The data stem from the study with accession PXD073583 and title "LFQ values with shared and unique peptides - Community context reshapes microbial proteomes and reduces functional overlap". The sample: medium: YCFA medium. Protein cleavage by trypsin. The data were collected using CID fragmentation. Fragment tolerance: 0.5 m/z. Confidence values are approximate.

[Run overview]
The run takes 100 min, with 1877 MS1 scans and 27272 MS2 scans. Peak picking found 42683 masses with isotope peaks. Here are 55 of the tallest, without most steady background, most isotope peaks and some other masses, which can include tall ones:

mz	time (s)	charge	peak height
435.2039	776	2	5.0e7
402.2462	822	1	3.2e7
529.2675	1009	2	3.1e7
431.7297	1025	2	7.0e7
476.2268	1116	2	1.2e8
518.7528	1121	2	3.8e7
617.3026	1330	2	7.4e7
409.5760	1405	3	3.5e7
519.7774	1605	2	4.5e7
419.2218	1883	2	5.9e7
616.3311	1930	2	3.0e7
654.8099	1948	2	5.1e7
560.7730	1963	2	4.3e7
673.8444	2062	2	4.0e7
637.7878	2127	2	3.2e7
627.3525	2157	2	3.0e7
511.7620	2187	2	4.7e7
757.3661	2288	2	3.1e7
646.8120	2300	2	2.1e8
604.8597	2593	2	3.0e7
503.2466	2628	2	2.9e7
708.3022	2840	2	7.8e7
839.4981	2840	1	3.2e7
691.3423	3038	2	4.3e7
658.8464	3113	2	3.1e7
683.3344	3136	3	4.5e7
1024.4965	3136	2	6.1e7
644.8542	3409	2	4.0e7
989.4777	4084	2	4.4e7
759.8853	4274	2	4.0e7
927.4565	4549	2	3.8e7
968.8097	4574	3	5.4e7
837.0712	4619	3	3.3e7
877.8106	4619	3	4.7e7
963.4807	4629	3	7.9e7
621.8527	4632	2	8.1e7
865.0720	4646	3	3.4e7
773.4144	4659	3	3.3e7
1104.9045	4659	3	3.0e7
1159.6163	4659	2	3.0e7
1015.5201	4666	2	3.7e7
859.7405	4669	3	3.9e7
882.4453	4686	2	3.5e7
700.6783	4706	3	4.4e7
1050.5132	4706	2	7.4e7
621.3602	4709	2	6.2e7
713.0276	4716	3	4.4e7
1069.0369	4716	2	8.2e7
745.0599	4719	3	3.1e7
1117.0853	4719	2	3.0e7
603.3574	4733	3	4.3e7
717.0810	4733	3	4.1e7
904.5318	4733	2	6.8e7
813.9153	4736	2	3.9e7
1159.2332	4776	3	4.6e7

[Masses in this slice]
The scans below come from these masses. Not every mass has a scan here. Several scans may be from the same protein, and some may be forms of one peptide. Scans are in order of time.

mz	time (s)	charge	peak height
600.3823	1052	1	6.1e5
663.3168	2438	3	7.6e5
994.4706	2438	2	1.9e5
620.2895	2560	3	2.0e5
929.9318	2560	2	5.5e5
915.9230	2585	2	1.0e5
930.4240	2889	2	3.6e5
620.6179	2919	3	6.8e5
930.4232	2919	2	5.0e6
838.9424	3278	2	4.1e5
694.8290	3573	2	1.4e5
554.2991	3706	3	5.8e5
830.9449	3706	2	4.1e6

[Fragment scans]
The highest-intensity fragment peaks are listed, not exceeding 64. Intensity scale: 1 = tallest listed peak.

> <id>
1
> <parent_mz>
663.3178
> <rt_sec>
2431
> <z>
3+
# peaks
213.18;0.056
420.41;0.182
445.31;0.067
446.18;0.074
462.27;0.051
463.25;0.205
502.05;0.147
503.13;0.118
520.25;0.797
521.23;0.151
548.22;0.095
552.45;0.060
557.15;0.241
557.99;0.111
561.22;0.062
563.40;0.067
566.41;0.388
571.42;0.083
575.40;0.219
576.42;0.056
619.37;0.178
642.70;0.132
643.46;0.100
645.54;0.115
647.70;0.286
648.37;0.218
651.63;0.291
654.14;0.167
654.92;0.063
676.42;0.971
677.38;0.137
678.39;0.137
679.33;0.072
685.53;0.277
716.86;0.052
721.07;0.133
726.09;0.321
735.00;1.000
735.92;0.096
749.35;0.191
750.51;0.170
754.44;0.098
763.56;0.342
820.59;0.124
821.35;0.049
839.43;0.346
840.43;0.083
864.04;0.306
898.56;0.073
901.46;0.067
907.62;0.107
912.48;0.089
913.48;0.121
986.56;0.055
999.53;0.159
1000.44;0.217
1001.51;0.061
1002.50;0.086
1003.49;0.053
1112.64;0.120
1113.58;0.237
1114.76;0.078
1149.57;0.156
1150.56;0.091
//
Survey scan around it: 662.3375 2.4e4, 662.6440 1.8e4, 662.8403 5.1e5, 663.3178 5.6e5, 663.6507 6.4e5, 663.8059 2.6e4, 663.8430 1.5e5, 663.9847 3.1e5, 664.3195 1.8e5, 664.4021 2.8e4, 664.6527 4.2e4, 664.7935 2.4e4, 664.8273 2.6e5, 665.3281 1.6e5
Suggested sequence: KAIEESN[Deamidated]GATFYGVGNSSR (0.85)
Protein: ABC-type glycerol-3-phosphate transport system, substrate-binding protein (SAMN02745229_03482, A0A1M6DAI9, Butyrivibrio fibrisolvens)
Peak labels: 420.41 y8^2+; 445.31 y4-18; 446.18 y4-17; 463.25 y4; 502.05 b10^2+; 520.25 y5; 521.23 y5 isotope; 566.41 b11-18^2+; 571.42 b5; 575.40 b11^2+; 619.37 y6; 676.42 y7; 677.38 y7 isotope; 685.53 b13^2+; 726.09 b14-18^2+; 735.00 b14^2+; 754.44 b15-18^2+; 763.56 b15^2+; 820.59 b16^2+; 839.43 y8; 840.43 y8 isotope; 864.04 b17^2+; 898.56 b18-18^2+; 901.46 b9; 907.62 b18^2+; 986.56 y9; 1002.50 b10; 1003.49 b10 isotope; 1149.57 b11; 1150.56 b11 isotope

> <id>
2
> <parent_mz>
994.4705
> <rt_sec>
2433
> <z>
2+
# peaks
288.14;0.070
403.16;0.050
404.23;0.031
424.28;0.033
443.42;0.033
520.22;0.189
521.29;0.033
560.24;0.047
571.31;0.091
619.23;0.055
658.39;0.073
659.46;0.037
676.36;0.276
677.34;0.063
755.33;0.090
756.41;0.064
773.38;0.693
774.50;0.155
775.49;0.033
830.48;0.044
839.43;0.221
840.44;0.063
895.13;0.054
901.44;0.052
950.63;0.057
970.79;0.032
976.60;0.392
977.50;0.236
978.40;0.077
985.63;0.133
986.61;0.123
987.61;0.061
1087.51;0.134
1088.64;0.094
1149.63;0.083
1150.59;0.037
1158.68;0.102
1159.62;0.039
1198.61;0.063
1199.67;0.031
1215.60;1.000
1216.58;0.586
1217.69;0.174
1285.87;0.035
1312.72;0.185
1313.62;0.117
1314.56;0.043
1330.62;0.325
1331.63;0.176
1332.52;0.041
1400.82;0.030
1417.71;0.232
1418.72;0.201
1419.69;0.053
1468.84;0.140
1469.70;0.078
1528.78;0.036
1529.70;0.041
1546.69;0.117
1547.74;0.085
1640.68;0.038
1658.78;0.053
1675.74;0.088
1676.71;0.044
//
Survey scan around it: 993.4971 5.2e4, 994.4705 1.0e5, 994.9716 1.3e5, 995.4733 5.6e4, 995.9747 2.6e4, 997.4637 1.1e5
The same neutral mass as scan 1, in a different charge state and at about the same time. Shared peaks include scan 1's b5, b9, b11, y5, y6, y7 and y8.
Suggested sequence: KAIEESN[Deamidated]GATFYGVGNSSR (0.99)
Protein: ABC-type glycerol-3-phosphate transport system, substrate-binding protein (SAMN02745229_03482, A0A1M6DAI9, Butyrivibrio fibrisolvens)
Peak labels: 424.28 b4-18; 520.22 y5; 521.29 y5 isotope; 571.31 b5; 619.23 y6; 676.36 y7; 677.34 y7 isotope; 755.33 b7-18; 773.38 b7; 774.50 b7 isotope; 830.48 b8; 839.43 y8; 840.44 y8 isotope; 895.13 y17^2+; 901.44 b9; 985.63 precursor-18^2+; 1087.51 y10; 1088.64 y10 isotope; 1149.63 b11; 1150.59 b11 isotope; 1158.68 y11; 1159.62 y11 isotope; 1198.61 y12-17; 1199.67 y12-17 isotope; 1215.60 y12; 1216.58 y12 isotope; 1312.72 b12; 1330.62 y13; 1331.63 y13 isotope; 1417.71 y14; 1418.72 y14 isotope; 1468.84 b14; 1469.70 b14 isotope; 1528.78 y15-18; 1529.70 y15-17; 1546.69 y15; 1547.74 y15 isotope; 1658.78 y16-17; 1675.74 y16; 1676.71 y16 isotope

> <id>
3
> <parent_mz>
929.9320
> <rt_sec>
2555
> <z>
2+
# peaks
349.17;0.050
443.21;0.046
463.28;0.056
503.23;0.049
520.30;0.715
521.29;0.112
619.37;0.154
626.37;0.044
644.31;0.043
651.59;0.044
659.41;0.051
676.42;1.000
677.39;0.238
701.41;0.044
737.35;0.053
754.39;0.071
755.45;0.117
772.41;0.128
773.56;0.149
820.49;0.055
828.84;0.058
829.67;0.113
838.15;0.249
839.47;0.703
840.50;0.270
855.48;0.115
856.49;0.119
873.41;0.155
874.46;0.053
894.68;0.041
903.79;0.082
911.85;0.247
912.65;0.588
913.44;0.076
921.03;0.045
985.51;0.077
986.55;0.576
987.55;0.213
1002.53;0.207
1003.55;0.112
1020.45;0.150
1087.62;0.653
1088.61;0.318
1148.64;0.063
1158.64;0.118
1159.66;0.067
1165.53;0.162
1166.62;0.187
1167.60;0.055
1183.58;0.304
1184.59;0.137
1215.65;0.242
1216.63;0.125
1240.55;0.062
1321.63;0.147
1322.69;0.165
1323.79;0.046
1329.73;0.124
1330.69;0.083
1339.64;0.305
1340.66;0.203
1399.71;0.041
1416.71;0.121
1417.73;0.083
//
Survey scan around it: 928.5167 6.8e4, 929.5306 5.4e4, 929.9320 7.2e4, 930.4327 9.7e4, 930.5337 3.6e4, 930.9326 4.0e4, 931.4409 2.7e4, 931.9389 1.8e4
Compared with scan 2, this peptide measures about 129.08 Da lighter. Recurring here: that scan's y5, y6, y7, y8, y10, y11, y12 and y17^2+. Moved by the same mass: that scan's b7 to 644.31 (b6 here), b8 to 701.41 (b7 here), b9 to 772.41 (b8 here), b11 to 1020.45 (b10 here), b12 to 1183.58 (b11 here).
Suggested sequence: AIEESNGATFYGVGNSSR (0.99)
Protein: ABC-type glycerol-3-phosphate transport system, substrate-binding protein (SAMN02745229_03482, A0A1M6DAI9, Butyrivibrio fibrisolvens)
Peak labels: 349.17 y3; 443.21 b4; 463.28 y4; 503.23 y5-17; 520.30 y5; 521.29 y5 isotope; 619.37 y6; 626.37 b6-18; 644.31 b6; 659.41 y7-17; 676.42 y7; 677.39 y7 isotope; 701.41 b7; 754.39 b8-18; 755.45 b8-17; 772.41 b8; 773.56 y15^2+; 838.15 y16^2+; 839.47 y8; 840.50 y8 isotope; 855.48 b9-18; 856.49 b9-17; 873.41 b9; 874.46 b9 isotope; 894.68 y17^2+; 921.03 precursor-18^2+; 986.55 y9; 987.55 y9 isotope; 1002.53 b10-18; 1003.55 b10-18 isotope; 1020.45 b10; 1087.62 y10; 1088.61 y10 isotope; 1158.64 y11; 1159.66 y11 isotope; 1165.53 b11-18; 1166.62 b11-17; 1167.60 b11-17 isotope; 1183.58 b11; 1184.59 b11 isotope; 1215.65 y12; 1216.63 y12 isotope; 1240.55 b12; 1321.63 b13-18; 1322.69 b13-17; 1323.79 b13-17 isotope; 1329.73 y13; 1330.69 y13 isotope; 1339.64 b13; 1340.66 b13 isotope; 1399.71 y14-17; 1416.71 y14; 1417.73 y14 isotope

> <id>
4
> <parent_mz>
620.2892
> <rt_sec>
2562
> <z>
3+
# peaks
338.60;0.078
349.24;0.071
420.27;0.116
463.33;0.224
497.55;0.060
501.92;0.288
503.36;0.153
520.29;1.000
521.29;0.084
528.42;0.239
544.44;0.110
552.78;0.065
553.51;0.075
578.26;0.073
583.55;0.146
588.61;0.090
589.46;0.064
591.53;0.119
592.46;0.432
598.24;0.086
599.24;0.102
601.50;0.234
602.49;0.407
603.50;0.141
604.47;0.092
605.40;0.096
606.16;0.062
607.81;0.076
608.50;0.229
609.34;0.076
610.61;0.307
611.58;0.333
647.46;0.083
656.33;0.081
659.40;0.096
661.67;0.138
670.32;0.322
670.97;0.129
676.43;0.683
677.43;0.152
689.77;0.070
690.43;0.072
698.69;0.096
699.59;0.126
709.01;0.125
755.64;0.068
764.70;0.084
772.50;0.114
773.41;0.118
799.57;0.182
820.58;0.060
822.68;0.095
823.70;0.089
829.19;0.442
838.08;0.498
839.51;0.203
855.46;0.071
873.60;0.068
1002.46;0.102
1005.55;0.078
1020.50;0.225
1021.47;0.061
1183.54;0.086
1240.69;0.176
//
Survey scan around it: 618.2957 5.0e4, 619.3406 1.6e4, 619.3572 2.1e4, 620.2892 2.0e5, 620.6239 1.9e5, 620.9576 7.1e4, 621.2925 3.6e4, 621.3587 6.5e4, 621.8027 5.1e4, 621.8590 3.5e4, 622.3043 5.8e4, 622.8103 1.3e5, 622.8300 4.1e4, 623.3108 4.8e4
Same neutral mass as scan 3, at another charge and at about the same time. The peaks in common include that scan's b12, y3, y4, y5, y7, y8, y15^2+ and y16^2+.
Suggested sequence: AIEESNGATFYGVGNSSR (0.99)
Protein: ABC-type glycerol-3-phosphate transport system, substrate-binding protein (SAMN02745229_03482, A0A1M6DAI9, Butyrivibrio fibrisolvens)
Peak labels: 349.24 y3; 420.27 y8^2+; 463.33 y4; 501.92 b10-18^2+; 520.29 y5; 521.29 y5 isotope; 544.44 y10^2+; 583.55 b11-18^2+; 592.46 b11^2+; 608.50 y12^2+; 659.40 y7-17; 670.32 b13^2+; 676.43 y7; 677.43 y7 isotope; 709.01 y14^2+; 772.50 b8; 773.41 y15^2+; 799.57 b16^2+; 829.19 y16-18^2+; 838.08 y16^2+; 839.51 y8; 855.46 b9-18; 873.60 b9; 1020.50 b10; 1021.47 b10 isotope; 1183.54 b11; 1240.69 b12

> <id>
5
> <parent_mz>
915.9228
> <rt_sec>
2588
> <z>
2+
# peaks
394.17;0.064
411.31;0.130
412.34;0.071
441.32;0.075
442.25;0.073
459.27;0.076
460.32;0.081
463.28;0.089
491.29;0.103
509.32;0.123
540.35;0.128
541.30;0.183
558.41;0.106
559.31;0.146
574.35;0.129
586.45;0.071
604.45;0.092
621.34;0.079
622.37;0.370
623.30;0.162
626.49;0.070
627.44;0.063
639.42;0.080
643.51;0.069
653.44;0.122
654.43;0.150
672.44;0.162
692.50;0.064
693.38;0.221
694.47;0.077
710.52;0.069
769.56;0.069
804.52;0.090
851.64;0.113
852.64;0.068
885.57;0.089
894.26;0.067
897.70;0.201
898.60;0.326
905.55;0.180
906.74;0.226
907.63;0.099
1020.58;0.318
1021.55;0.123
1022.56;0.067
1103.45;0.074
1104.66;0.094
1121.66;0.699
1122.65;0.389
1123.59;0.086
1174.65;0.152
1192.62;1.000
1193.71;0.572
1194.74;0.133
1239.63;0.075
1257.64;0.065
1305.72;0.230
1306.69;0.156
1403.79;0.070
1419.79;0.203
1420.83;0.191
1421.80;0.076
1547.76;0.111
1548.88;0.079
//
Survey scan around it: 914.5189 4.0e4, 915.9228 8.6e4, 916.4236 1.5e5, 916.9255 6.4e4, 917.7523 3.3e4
Suggested sequence: GPEGANLATDTTEYTYK (0.99)
Protein: Endoglucanase (SAMN02745229_03089, A0A1M6B4H7, Butyrivibrio fibrisolvens)
Peak labels: 411.31 y3; 412.34 b5; 509.32 b6-17; 574.35 y4; 621.34 b7-18; 622.37 b7-17; 623.30 b7-17 isotope; 639.42 b7; 653.44 y11^2+; 692.50 b8-18; 693.38 b8-17; 694.47 b8-17 isotope; 804.52 y6; 905.55 y7; 1020.58 y8; 1021.55 y8 isotope; 1103.45 y9-18; 1104.66 y9-17; 1121.66 y9; 1122.65 y9 isotope; 1174.65 y10-18; 1192.62 y10; 1193.71 y10 isotope; 1239.63 b13-18; 1257.64 b13; 1305.72 y11; 1306.69 y11 isotope; 1403.79 b14-17; 1419.79 y12; 1547.76 y14; 1548.88 y14 isotope

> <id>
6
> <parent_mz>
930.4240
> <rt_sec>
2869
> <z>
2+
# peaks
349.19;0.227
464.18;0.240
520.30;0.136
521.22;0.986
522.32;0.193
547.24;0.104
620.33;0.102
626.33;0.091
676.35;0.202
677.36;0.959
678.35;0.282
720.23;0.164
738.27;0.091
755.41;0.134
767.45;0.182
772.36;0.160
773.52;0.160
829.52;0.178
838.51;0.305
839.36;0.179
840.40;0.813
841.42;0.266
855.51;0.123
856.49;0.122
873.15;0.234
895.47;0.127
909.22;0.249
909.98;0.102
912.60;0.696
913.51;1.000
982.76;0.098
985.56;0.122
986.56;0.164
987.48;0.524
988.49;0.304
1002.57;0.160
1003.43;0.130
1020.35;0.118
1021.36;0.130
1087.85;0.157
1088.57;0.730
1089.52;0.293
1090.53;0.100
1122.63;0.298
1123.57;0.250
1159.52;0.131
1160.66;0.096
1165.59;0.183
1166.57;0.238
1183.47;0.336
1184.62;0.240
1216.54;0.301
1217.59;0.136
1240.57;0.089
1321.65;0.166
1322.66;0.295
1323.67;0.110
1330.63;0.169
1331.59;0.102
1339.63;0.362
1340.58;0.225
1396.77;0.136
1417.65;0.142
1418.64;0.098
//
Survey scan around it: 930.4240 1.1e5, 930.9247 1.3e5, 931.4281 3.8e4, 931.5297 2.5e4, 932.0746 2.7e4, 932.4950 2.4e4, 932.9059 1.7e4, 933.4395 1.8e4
Compared with scan 3, this peptide measures about 0.98 Da heavier. The peaks in common include that scan's b8, b10, b11, b12, b13, y3 and y16^2+.
Suggested sequence: AIEESNGATFYGVGN[Deamidated]SSR (0.98)
Protein: ABC-type glycerol-3-phosphate transport system, substrate-binding protein (SAMN02745229_03482, A0A1M6DAI9, Butyrivibrio fibrisolvens)
Peak labels: 349.19 y3; 464.18 y4; 521.22 y5; 522.32 y5 isotope; 620.33 y6; 626.33 b6-18; 677.36 y7; 678.35 y7 isotope; 755.41 b8-17; 772.36 b8; 838.51 y16^2+; 840.40 y8; 841.42 y8 isotope; 987.48 y9; 988.49 y9 isotope; 1020.35 b10; 1088.57 y10; 1089.52 y10 isotope; 1159.52 y11; 1160.66 y11 isotope; 1165.59 b11-18; 1166.57 b11-17; 1183.47 b11; 1184.62 b11 isotope; 1216.54 y12; 1217.59 y12 isotope; 1240.57 b12; 1321.65 b13-18; 1322.66 b13-17; 1323.67 b13-17 isotope; 1330.63 y13; 1331.59 y13 isotope; 1339.63 b13; 1340.58 b13 isotope; 1396.77 b14; 1417.65 y14; 1418.64 y14 isotope

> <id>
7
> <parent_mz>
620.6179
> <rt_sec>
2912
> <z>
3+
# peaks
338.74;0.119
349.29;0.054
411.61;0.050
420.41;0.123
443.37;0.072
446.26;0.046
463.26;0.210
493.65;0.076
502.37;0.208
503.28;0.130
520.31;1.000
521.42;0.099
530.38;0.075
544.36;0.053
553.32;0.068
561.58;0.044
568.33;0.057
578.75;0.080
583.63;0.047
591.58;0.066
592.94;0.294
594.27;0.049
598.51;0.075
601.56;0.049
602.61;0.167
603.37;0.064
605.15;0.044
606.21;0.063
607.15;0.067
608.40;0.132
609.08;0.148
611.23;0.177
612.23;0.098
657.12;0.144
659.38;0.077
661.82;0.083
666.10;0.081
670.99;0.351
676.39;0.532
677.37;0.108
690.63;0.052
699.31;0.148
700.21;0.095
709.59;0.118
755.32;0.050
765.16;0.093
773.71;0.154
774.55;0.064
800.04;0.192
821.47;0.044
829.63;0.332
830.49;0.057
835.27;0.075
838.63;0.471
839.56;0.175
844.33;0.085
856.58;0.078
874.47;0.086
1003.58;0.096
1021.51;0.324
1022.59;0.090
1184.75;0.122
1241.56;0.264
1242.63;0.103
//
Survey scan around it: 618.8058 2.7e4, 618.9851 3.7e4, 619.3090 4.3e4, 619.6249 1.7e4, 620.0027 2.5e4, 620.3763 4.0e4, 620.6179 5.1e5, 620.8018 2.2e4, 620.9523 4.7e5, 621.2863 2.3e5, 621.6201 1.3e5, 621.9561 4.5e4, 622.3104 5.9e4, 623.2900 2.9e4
Relative to scan 3, this peptide measures about 0.98 Da heavier. Shared peaks include that scan's b4, y3, y4, y5, y7, y15^2+ and y16^2+.
Suggested sequence: AIEESN[Deamidated]GATFYGVGNSSR (0.95)
Protein: ABC-type glycerol-3-phosphate transport system, substrate-binding protein (SAMN02745229_03482, A0A1M6DAI9, Butyrivibrio fibrisolvens)
Peak labels: 338.74 y7^2+; 349.29 y3; 420.41 y8^2+; 443.37 b4; 446.26 y4-17; 463.26 y4; 520.31 y5; 521.42 y5 isotope; 530.38 b5; 544.36 y10^2+; 592.94 b11^2+; 608.40 y12^2+; 659.38 y7-17; 661.82 b13-18^2+; 666.10 y13^2+; 670.99 b13^2+; 676.39 y7; 677.37 y7 isotope; 699.31 b14^2+; 709.59 y14^2+; 755.32 b8-18; 773.71 y15^2+; 800.04 b16^2+; 821.47 y8-18; 829.63 y16-18^2+; 838.63 y16^2+; 874.47 b9; 1021.51 b10; 1022.59 b10 isotope; 1241.56 b12; 1242.63 b12 isotope

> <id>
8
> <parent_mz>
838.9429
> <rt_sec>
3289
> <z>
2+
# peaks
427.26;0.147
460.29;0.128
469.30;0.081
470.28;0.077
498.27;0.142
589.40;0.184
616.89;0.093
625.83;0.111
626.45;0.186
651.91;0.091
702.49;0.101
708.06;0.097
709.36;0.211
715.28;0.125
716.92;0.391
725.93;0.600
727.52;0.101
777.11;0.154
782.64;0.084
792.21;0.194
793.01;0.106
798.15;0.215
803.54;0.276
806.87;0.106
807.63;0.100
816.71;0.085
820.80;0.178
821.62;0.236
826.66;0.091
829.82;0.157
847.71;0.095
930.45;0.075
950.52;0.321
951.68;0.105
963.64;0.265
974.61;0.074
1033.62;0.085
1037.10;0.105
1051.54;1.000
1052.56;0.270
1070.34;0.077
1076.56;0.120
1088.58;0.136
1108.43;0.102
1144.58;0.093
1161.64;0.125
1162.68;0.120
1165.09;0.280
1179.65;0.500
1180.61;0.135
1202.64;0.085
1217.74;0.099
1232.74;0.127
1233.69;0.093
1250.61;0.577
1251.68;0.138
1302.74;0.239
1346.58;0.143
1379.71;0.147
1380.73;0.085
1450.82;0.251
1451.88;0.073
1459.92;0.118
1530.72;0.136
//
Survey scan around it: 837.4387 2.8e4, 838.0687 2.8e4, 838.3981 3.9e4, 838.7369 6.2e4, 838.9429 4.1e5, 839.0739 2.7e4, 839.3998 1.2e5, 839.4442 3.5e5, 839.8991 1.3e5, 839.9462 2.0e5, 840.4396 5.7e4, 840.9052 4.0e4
Suggested sequence: IIAEAQTM[Oxidation]TLEELAK (0.99)
Protein: ABC-type glycerol-3-phosphate transport system, substrate-binding protein (SAMN02745229_03482, A0A1M6DAI9, Butyrivibrio fibrisolvens)
Peak labels: 427.26 b4; 460.29 y4; 498.27 b5; 589.40 y5; 625.83 y11^2+; 626.45 b6; 702.49 y6; 709.36 b7-18; 716.92 y13-18^2+; 725.93 y13^2+; 727.52 b7; 782.64 y14^2+; 803.54 y7; 829.82 precursor-18^2+; 950.52 y8; 951.68 y8 isotope; 1051.54 y9; 1052.56 y9 isotope; 1088.58 b10; 1161.64 y10-18; 1179.65 y10; 1180.61 y10 isotope; 1217.74 b11; 1250.61 y11; 1251.68 y11 isotope; 1346.58 b12; 1379.71 y12; 1380.73 y12 isotope; 1450.82 y13; 1451.88 y13 isotope; 1459.92 b13; 1530.72 b14

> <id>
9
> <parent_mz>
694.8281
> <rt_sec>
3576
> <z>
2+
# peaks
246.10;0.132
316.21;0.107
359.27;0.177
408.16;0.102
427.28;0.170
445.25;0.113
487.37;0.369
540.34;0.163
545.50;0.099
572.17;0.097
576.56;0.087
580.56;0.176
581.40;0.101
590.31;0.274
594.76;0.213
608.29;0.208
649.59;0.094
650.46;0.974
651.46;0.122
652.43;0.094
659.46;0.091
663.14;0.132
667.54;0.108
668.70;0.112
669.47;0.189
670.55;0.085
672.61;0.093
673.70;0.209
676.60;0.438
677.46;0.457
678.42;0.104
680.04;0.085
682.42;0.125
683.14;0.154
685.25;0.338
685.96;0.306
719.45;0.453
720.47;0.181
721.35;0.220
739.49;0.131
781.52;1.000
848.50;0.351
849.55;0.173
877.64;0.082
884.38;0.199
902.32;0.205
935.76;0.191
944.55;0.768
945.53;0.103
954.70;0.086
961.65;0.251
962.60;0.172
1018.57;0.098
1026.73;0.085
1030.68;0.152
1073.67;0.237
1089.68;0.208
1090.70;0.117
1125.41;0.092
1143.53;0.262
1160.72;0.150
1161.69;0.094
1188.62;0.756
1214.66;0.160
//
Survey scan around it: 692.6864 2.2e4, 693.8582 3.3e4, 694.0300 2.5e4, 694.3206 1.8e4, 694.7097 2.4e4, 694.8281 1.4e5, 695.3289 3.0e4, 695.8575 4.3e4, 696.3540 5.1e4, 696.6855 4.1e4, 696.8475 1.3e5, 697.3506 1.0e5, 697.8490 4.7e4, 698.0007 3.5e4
Suggested sequence: SIDEYMYQIAR (0.99)
Protein: ATP-dependent 6-phosphofructokinase (pfkA, A0A1M6AIZ5, Butyrivibrio fibrisolvens)
Peak labels: 246.10 y2; 316.21 b3; 359.27 y3; 427.28 b4-18; 445.25 b4; 487.37 y4; 590.31 b5-18; 608.29 b5; 650.46 y5; 651.46 y5 isotope; 685.96 precursor-18^2+; 721.35 b6-18; 739.49 b6; 781.52 y6; 884.38 b7-18; 902.32 b7; 944.55 y7; 945.53 y7 isotope; 1073.67 y8; 1143.53 b9; 1188.62 y9; 1214.66 b10

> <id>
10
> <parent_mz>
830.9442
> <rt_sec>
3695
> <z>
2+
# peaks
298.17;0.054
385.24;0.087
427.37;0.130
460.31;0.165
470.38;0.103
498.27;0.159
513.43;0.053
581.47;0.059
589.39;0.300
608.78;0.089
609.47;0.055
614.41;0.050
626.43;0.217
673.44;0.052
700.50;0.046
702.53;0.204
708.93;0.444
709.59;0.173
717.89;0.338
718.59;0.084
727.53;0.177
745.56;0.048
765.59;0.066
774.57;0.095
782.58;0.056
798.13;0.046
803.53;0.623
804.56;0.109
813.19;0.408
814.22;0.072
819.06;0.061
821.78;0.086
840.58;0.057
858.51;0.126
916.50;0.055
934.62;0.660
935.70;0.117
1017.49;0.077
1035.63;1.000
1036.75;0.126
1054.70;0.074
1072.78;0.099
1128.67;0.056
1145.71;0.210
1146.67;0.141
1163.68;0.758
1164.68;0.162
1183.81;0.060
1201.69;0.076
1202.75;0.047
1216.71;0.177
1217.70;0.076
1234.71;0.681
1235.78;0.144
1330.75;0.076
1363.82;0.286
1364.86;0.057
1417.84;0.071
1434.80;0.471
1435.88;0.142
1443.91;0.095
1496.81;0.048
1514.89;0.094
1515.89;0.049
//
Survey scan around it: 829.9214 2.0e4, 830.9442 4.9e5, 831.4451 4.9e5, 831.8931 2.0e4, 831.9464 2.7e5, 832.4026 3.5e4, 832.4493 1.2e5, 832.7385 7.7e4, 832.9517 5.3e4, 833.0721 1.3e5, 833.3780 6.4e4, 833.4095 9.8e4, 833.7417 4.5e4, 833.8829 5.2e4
Relative to scan 8, this peptide measures about 16.00 Da lighter. Shared peaks include scan 8's b4, b5, b6, b7, y4, y5, y6 and y7. Shifted by that mass: scan 8's b10 to 1072.78, b11 to 1201.69, b12 to 1330.75, b13 to 1443.91, b14 to 1514.89.
Suggested sequence: IIAEAQTMTLEELAK (0.99)
Protein: ABC-type glycerol-3-phosphate transport system, substrate-binding protein (SAMN02745229_03482, A0A1M6DAI9, Butyrivibrio fibrisolvens)
Peak labels: 298.17 b3; 427.37 b4; 460.31 y4; 470.38 a5; 498.27 b5; 589.39 y5; 609.47 b6-17; 626.43 b6; 673.44 y12-18^2+; 702.53 y6; 708.93 y13-18^2+; 717.89 y13^2+; 727.53 b7; 765.59 y14-18^2+; 774.57 y14^2+; 803.53 y7; 804.56 y7 isotope; 821.78 precursor-18^2+; 840.58 b8-18; 858.51 b8; 916.50 y8-18; 934.62 y8; 935.70 y8 isotope; 1035.63 y9; 1036.75 y9 isotope; 1054.70 b10-18; 1072.78 b10; 1145.71 y10-18; 1163.68 y10; 1164.68 y10 isotope; 1183.81 b11-18; 1201.69 b11; 1202.75 b11 isotope; 1216.71 y11-18; 1234.71 y11; 1235.78 y11 isotope; 1330.75 b12; 1363.82 y12; 1364.86 y12 isotope; 1417.84 y13-17; 1434.80 y13; 1435.88 y13 isotope; 1443.91 b13; 1496.81 b14-18; 1514.89 b14; 1515.89 b14 isotope

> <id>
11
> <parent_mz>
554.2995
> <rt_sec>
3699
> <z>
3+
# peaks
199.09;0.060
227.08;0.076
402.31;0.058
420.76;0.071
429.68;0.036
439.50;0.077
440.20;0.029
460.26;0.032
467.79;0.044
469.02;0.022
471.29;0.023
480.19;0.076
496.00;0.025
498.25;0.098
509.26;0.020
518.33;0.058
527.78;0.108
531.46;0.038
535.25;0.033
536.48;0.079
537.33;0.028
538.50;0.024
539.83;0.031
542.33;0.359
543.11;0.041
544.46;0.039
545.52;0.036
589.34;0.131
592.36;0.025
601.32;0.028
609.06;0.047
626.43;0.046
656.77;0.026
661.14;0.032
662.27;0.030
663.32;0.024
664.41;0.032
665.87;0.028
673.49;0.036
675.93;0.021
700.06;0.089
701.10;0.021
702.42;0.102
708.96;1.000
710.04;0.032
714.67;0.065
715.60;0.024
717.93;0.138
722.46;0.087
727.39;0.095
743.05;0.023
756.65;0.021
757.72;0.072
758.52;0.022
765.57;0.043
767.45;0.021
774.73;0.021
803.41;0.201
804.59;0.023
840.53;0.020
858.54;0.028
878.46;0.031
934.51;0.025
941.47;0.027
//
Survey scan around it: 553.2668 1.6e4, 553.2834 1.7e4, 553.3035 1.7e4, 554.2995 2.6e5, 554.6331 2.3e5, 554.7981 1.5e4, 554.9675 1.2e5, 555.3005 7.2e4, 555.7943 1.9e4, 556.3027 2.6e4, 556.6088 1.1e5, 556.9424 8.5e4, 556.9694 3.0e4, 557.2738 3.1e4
Same neutral mass as scan 10, in a different charge state and at about the same time. Recurring here: that scan's b7, b8, y4, y5, y6, y7, y8 and y13^2+.
Suggested sequence: IIAEAQTMTLEELAK (0.99)
Protein: ABC-type glycerol-3-phosphate transport system, substrate-binding protein (SAMN02745229_03482, A0A1M6DAI9, Butyrivibrio fibrisolvens)
Peak labels: 227.08 b2; 402.31 y7^2+; 460.26 y4; 467.79 y8^2+; 498.25 b5; 518.33 y9^2+; 527.78 b10-18^2+; 589.34 y5; 601.32 b11^2+; 626.43 b6; 665.87 b12^2+; 702.42 y6; 708.96 y13-18^2+; 717.93 y13^2+; 722.46 b13^2+; 727.39 b7; 803.41 y7; 804.59 y7 isotope; 858.54 b8; 934.51 y8; 941.47 b9-18

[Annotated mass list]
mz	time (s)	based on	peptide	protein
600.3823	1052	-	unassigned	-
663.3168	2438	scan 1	KAIEESN[Deamidated]GATFYGVGNSSR	ABC-type glycerol-3-phosphate transport system, substrate-binding protein (A0A1M6DAI9)
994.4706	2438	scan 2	KAIEESN[Deamidated]GATFYGVGNSSR	ABC-type glycerol-3-phosphate transport system, substrate-binding protein (A0A1M6DAI9)
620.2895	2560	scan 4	AIEESNGATFYGVGNSSR	ABC-type glycerol-3-phosphate transport system, substrate-binding protein (A0A1M6DAI9)
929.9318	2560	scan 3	AIEESNGATFYGVGNSSR	ABC-type glycerol-3-phosphate transport system, substrate-binding protein (A0A1M6DAI9)
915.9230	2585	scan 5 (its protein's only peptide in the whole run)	GPEGANLATDTTEYTYK	Endoglucanase (A0A1M6B4H7) (rests on one peptide)
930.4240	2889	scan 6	AIEESNGATFYGVGN[Deamidated]SSR	ABC-type glycerol-3-phosphate transport system, substrate-binding protein (A0A1M6DAI9)
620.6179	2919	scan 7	AIEESN[Deamidated]GATFYGVGNSSR	ABC-type glycerol-3-phosphate transport system, substrate-binding protein (A0A1M6DAI9)
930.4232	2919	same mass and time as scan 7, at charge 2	AIEESN[Deamidated]GATFYGVGNSSR	ABC-type glycerol-3-phosphate transport system, substrate-binding protein (A0A1M6DAI9)
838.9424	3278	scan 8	IIAEAQTM[Oxidation]TLEELAK	ABC-type glycerol-3-phosphate transport system, substrate-binding protein (A0A1M6DAI9)
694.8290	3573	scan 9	SIDEYMYQIAR	pfkA
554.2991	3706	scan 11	IIAEAQTMTLEELAK	ABC-type glycerol-3-phosphate transport system, substrate-binding protein (A0A1M6DAI9)
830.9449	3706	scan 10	IIAEAQTMTLEELAK	ABC-type glycerol-3-phosphate transport system, substrate-binding protein (A0A1M6DAI9)

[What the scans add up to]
- Scans 1, 2, 3, 4, 6, 7, 8, 10 and 11: 3 peptides of ABC-type glycerol-3-phosphate transport system, substrate-binding protein (SAMN02745229_03482, A0A1M6DAI9, Butyrivibrio fibrisolvens). These scans cover residues 66-99 of its 477 residues.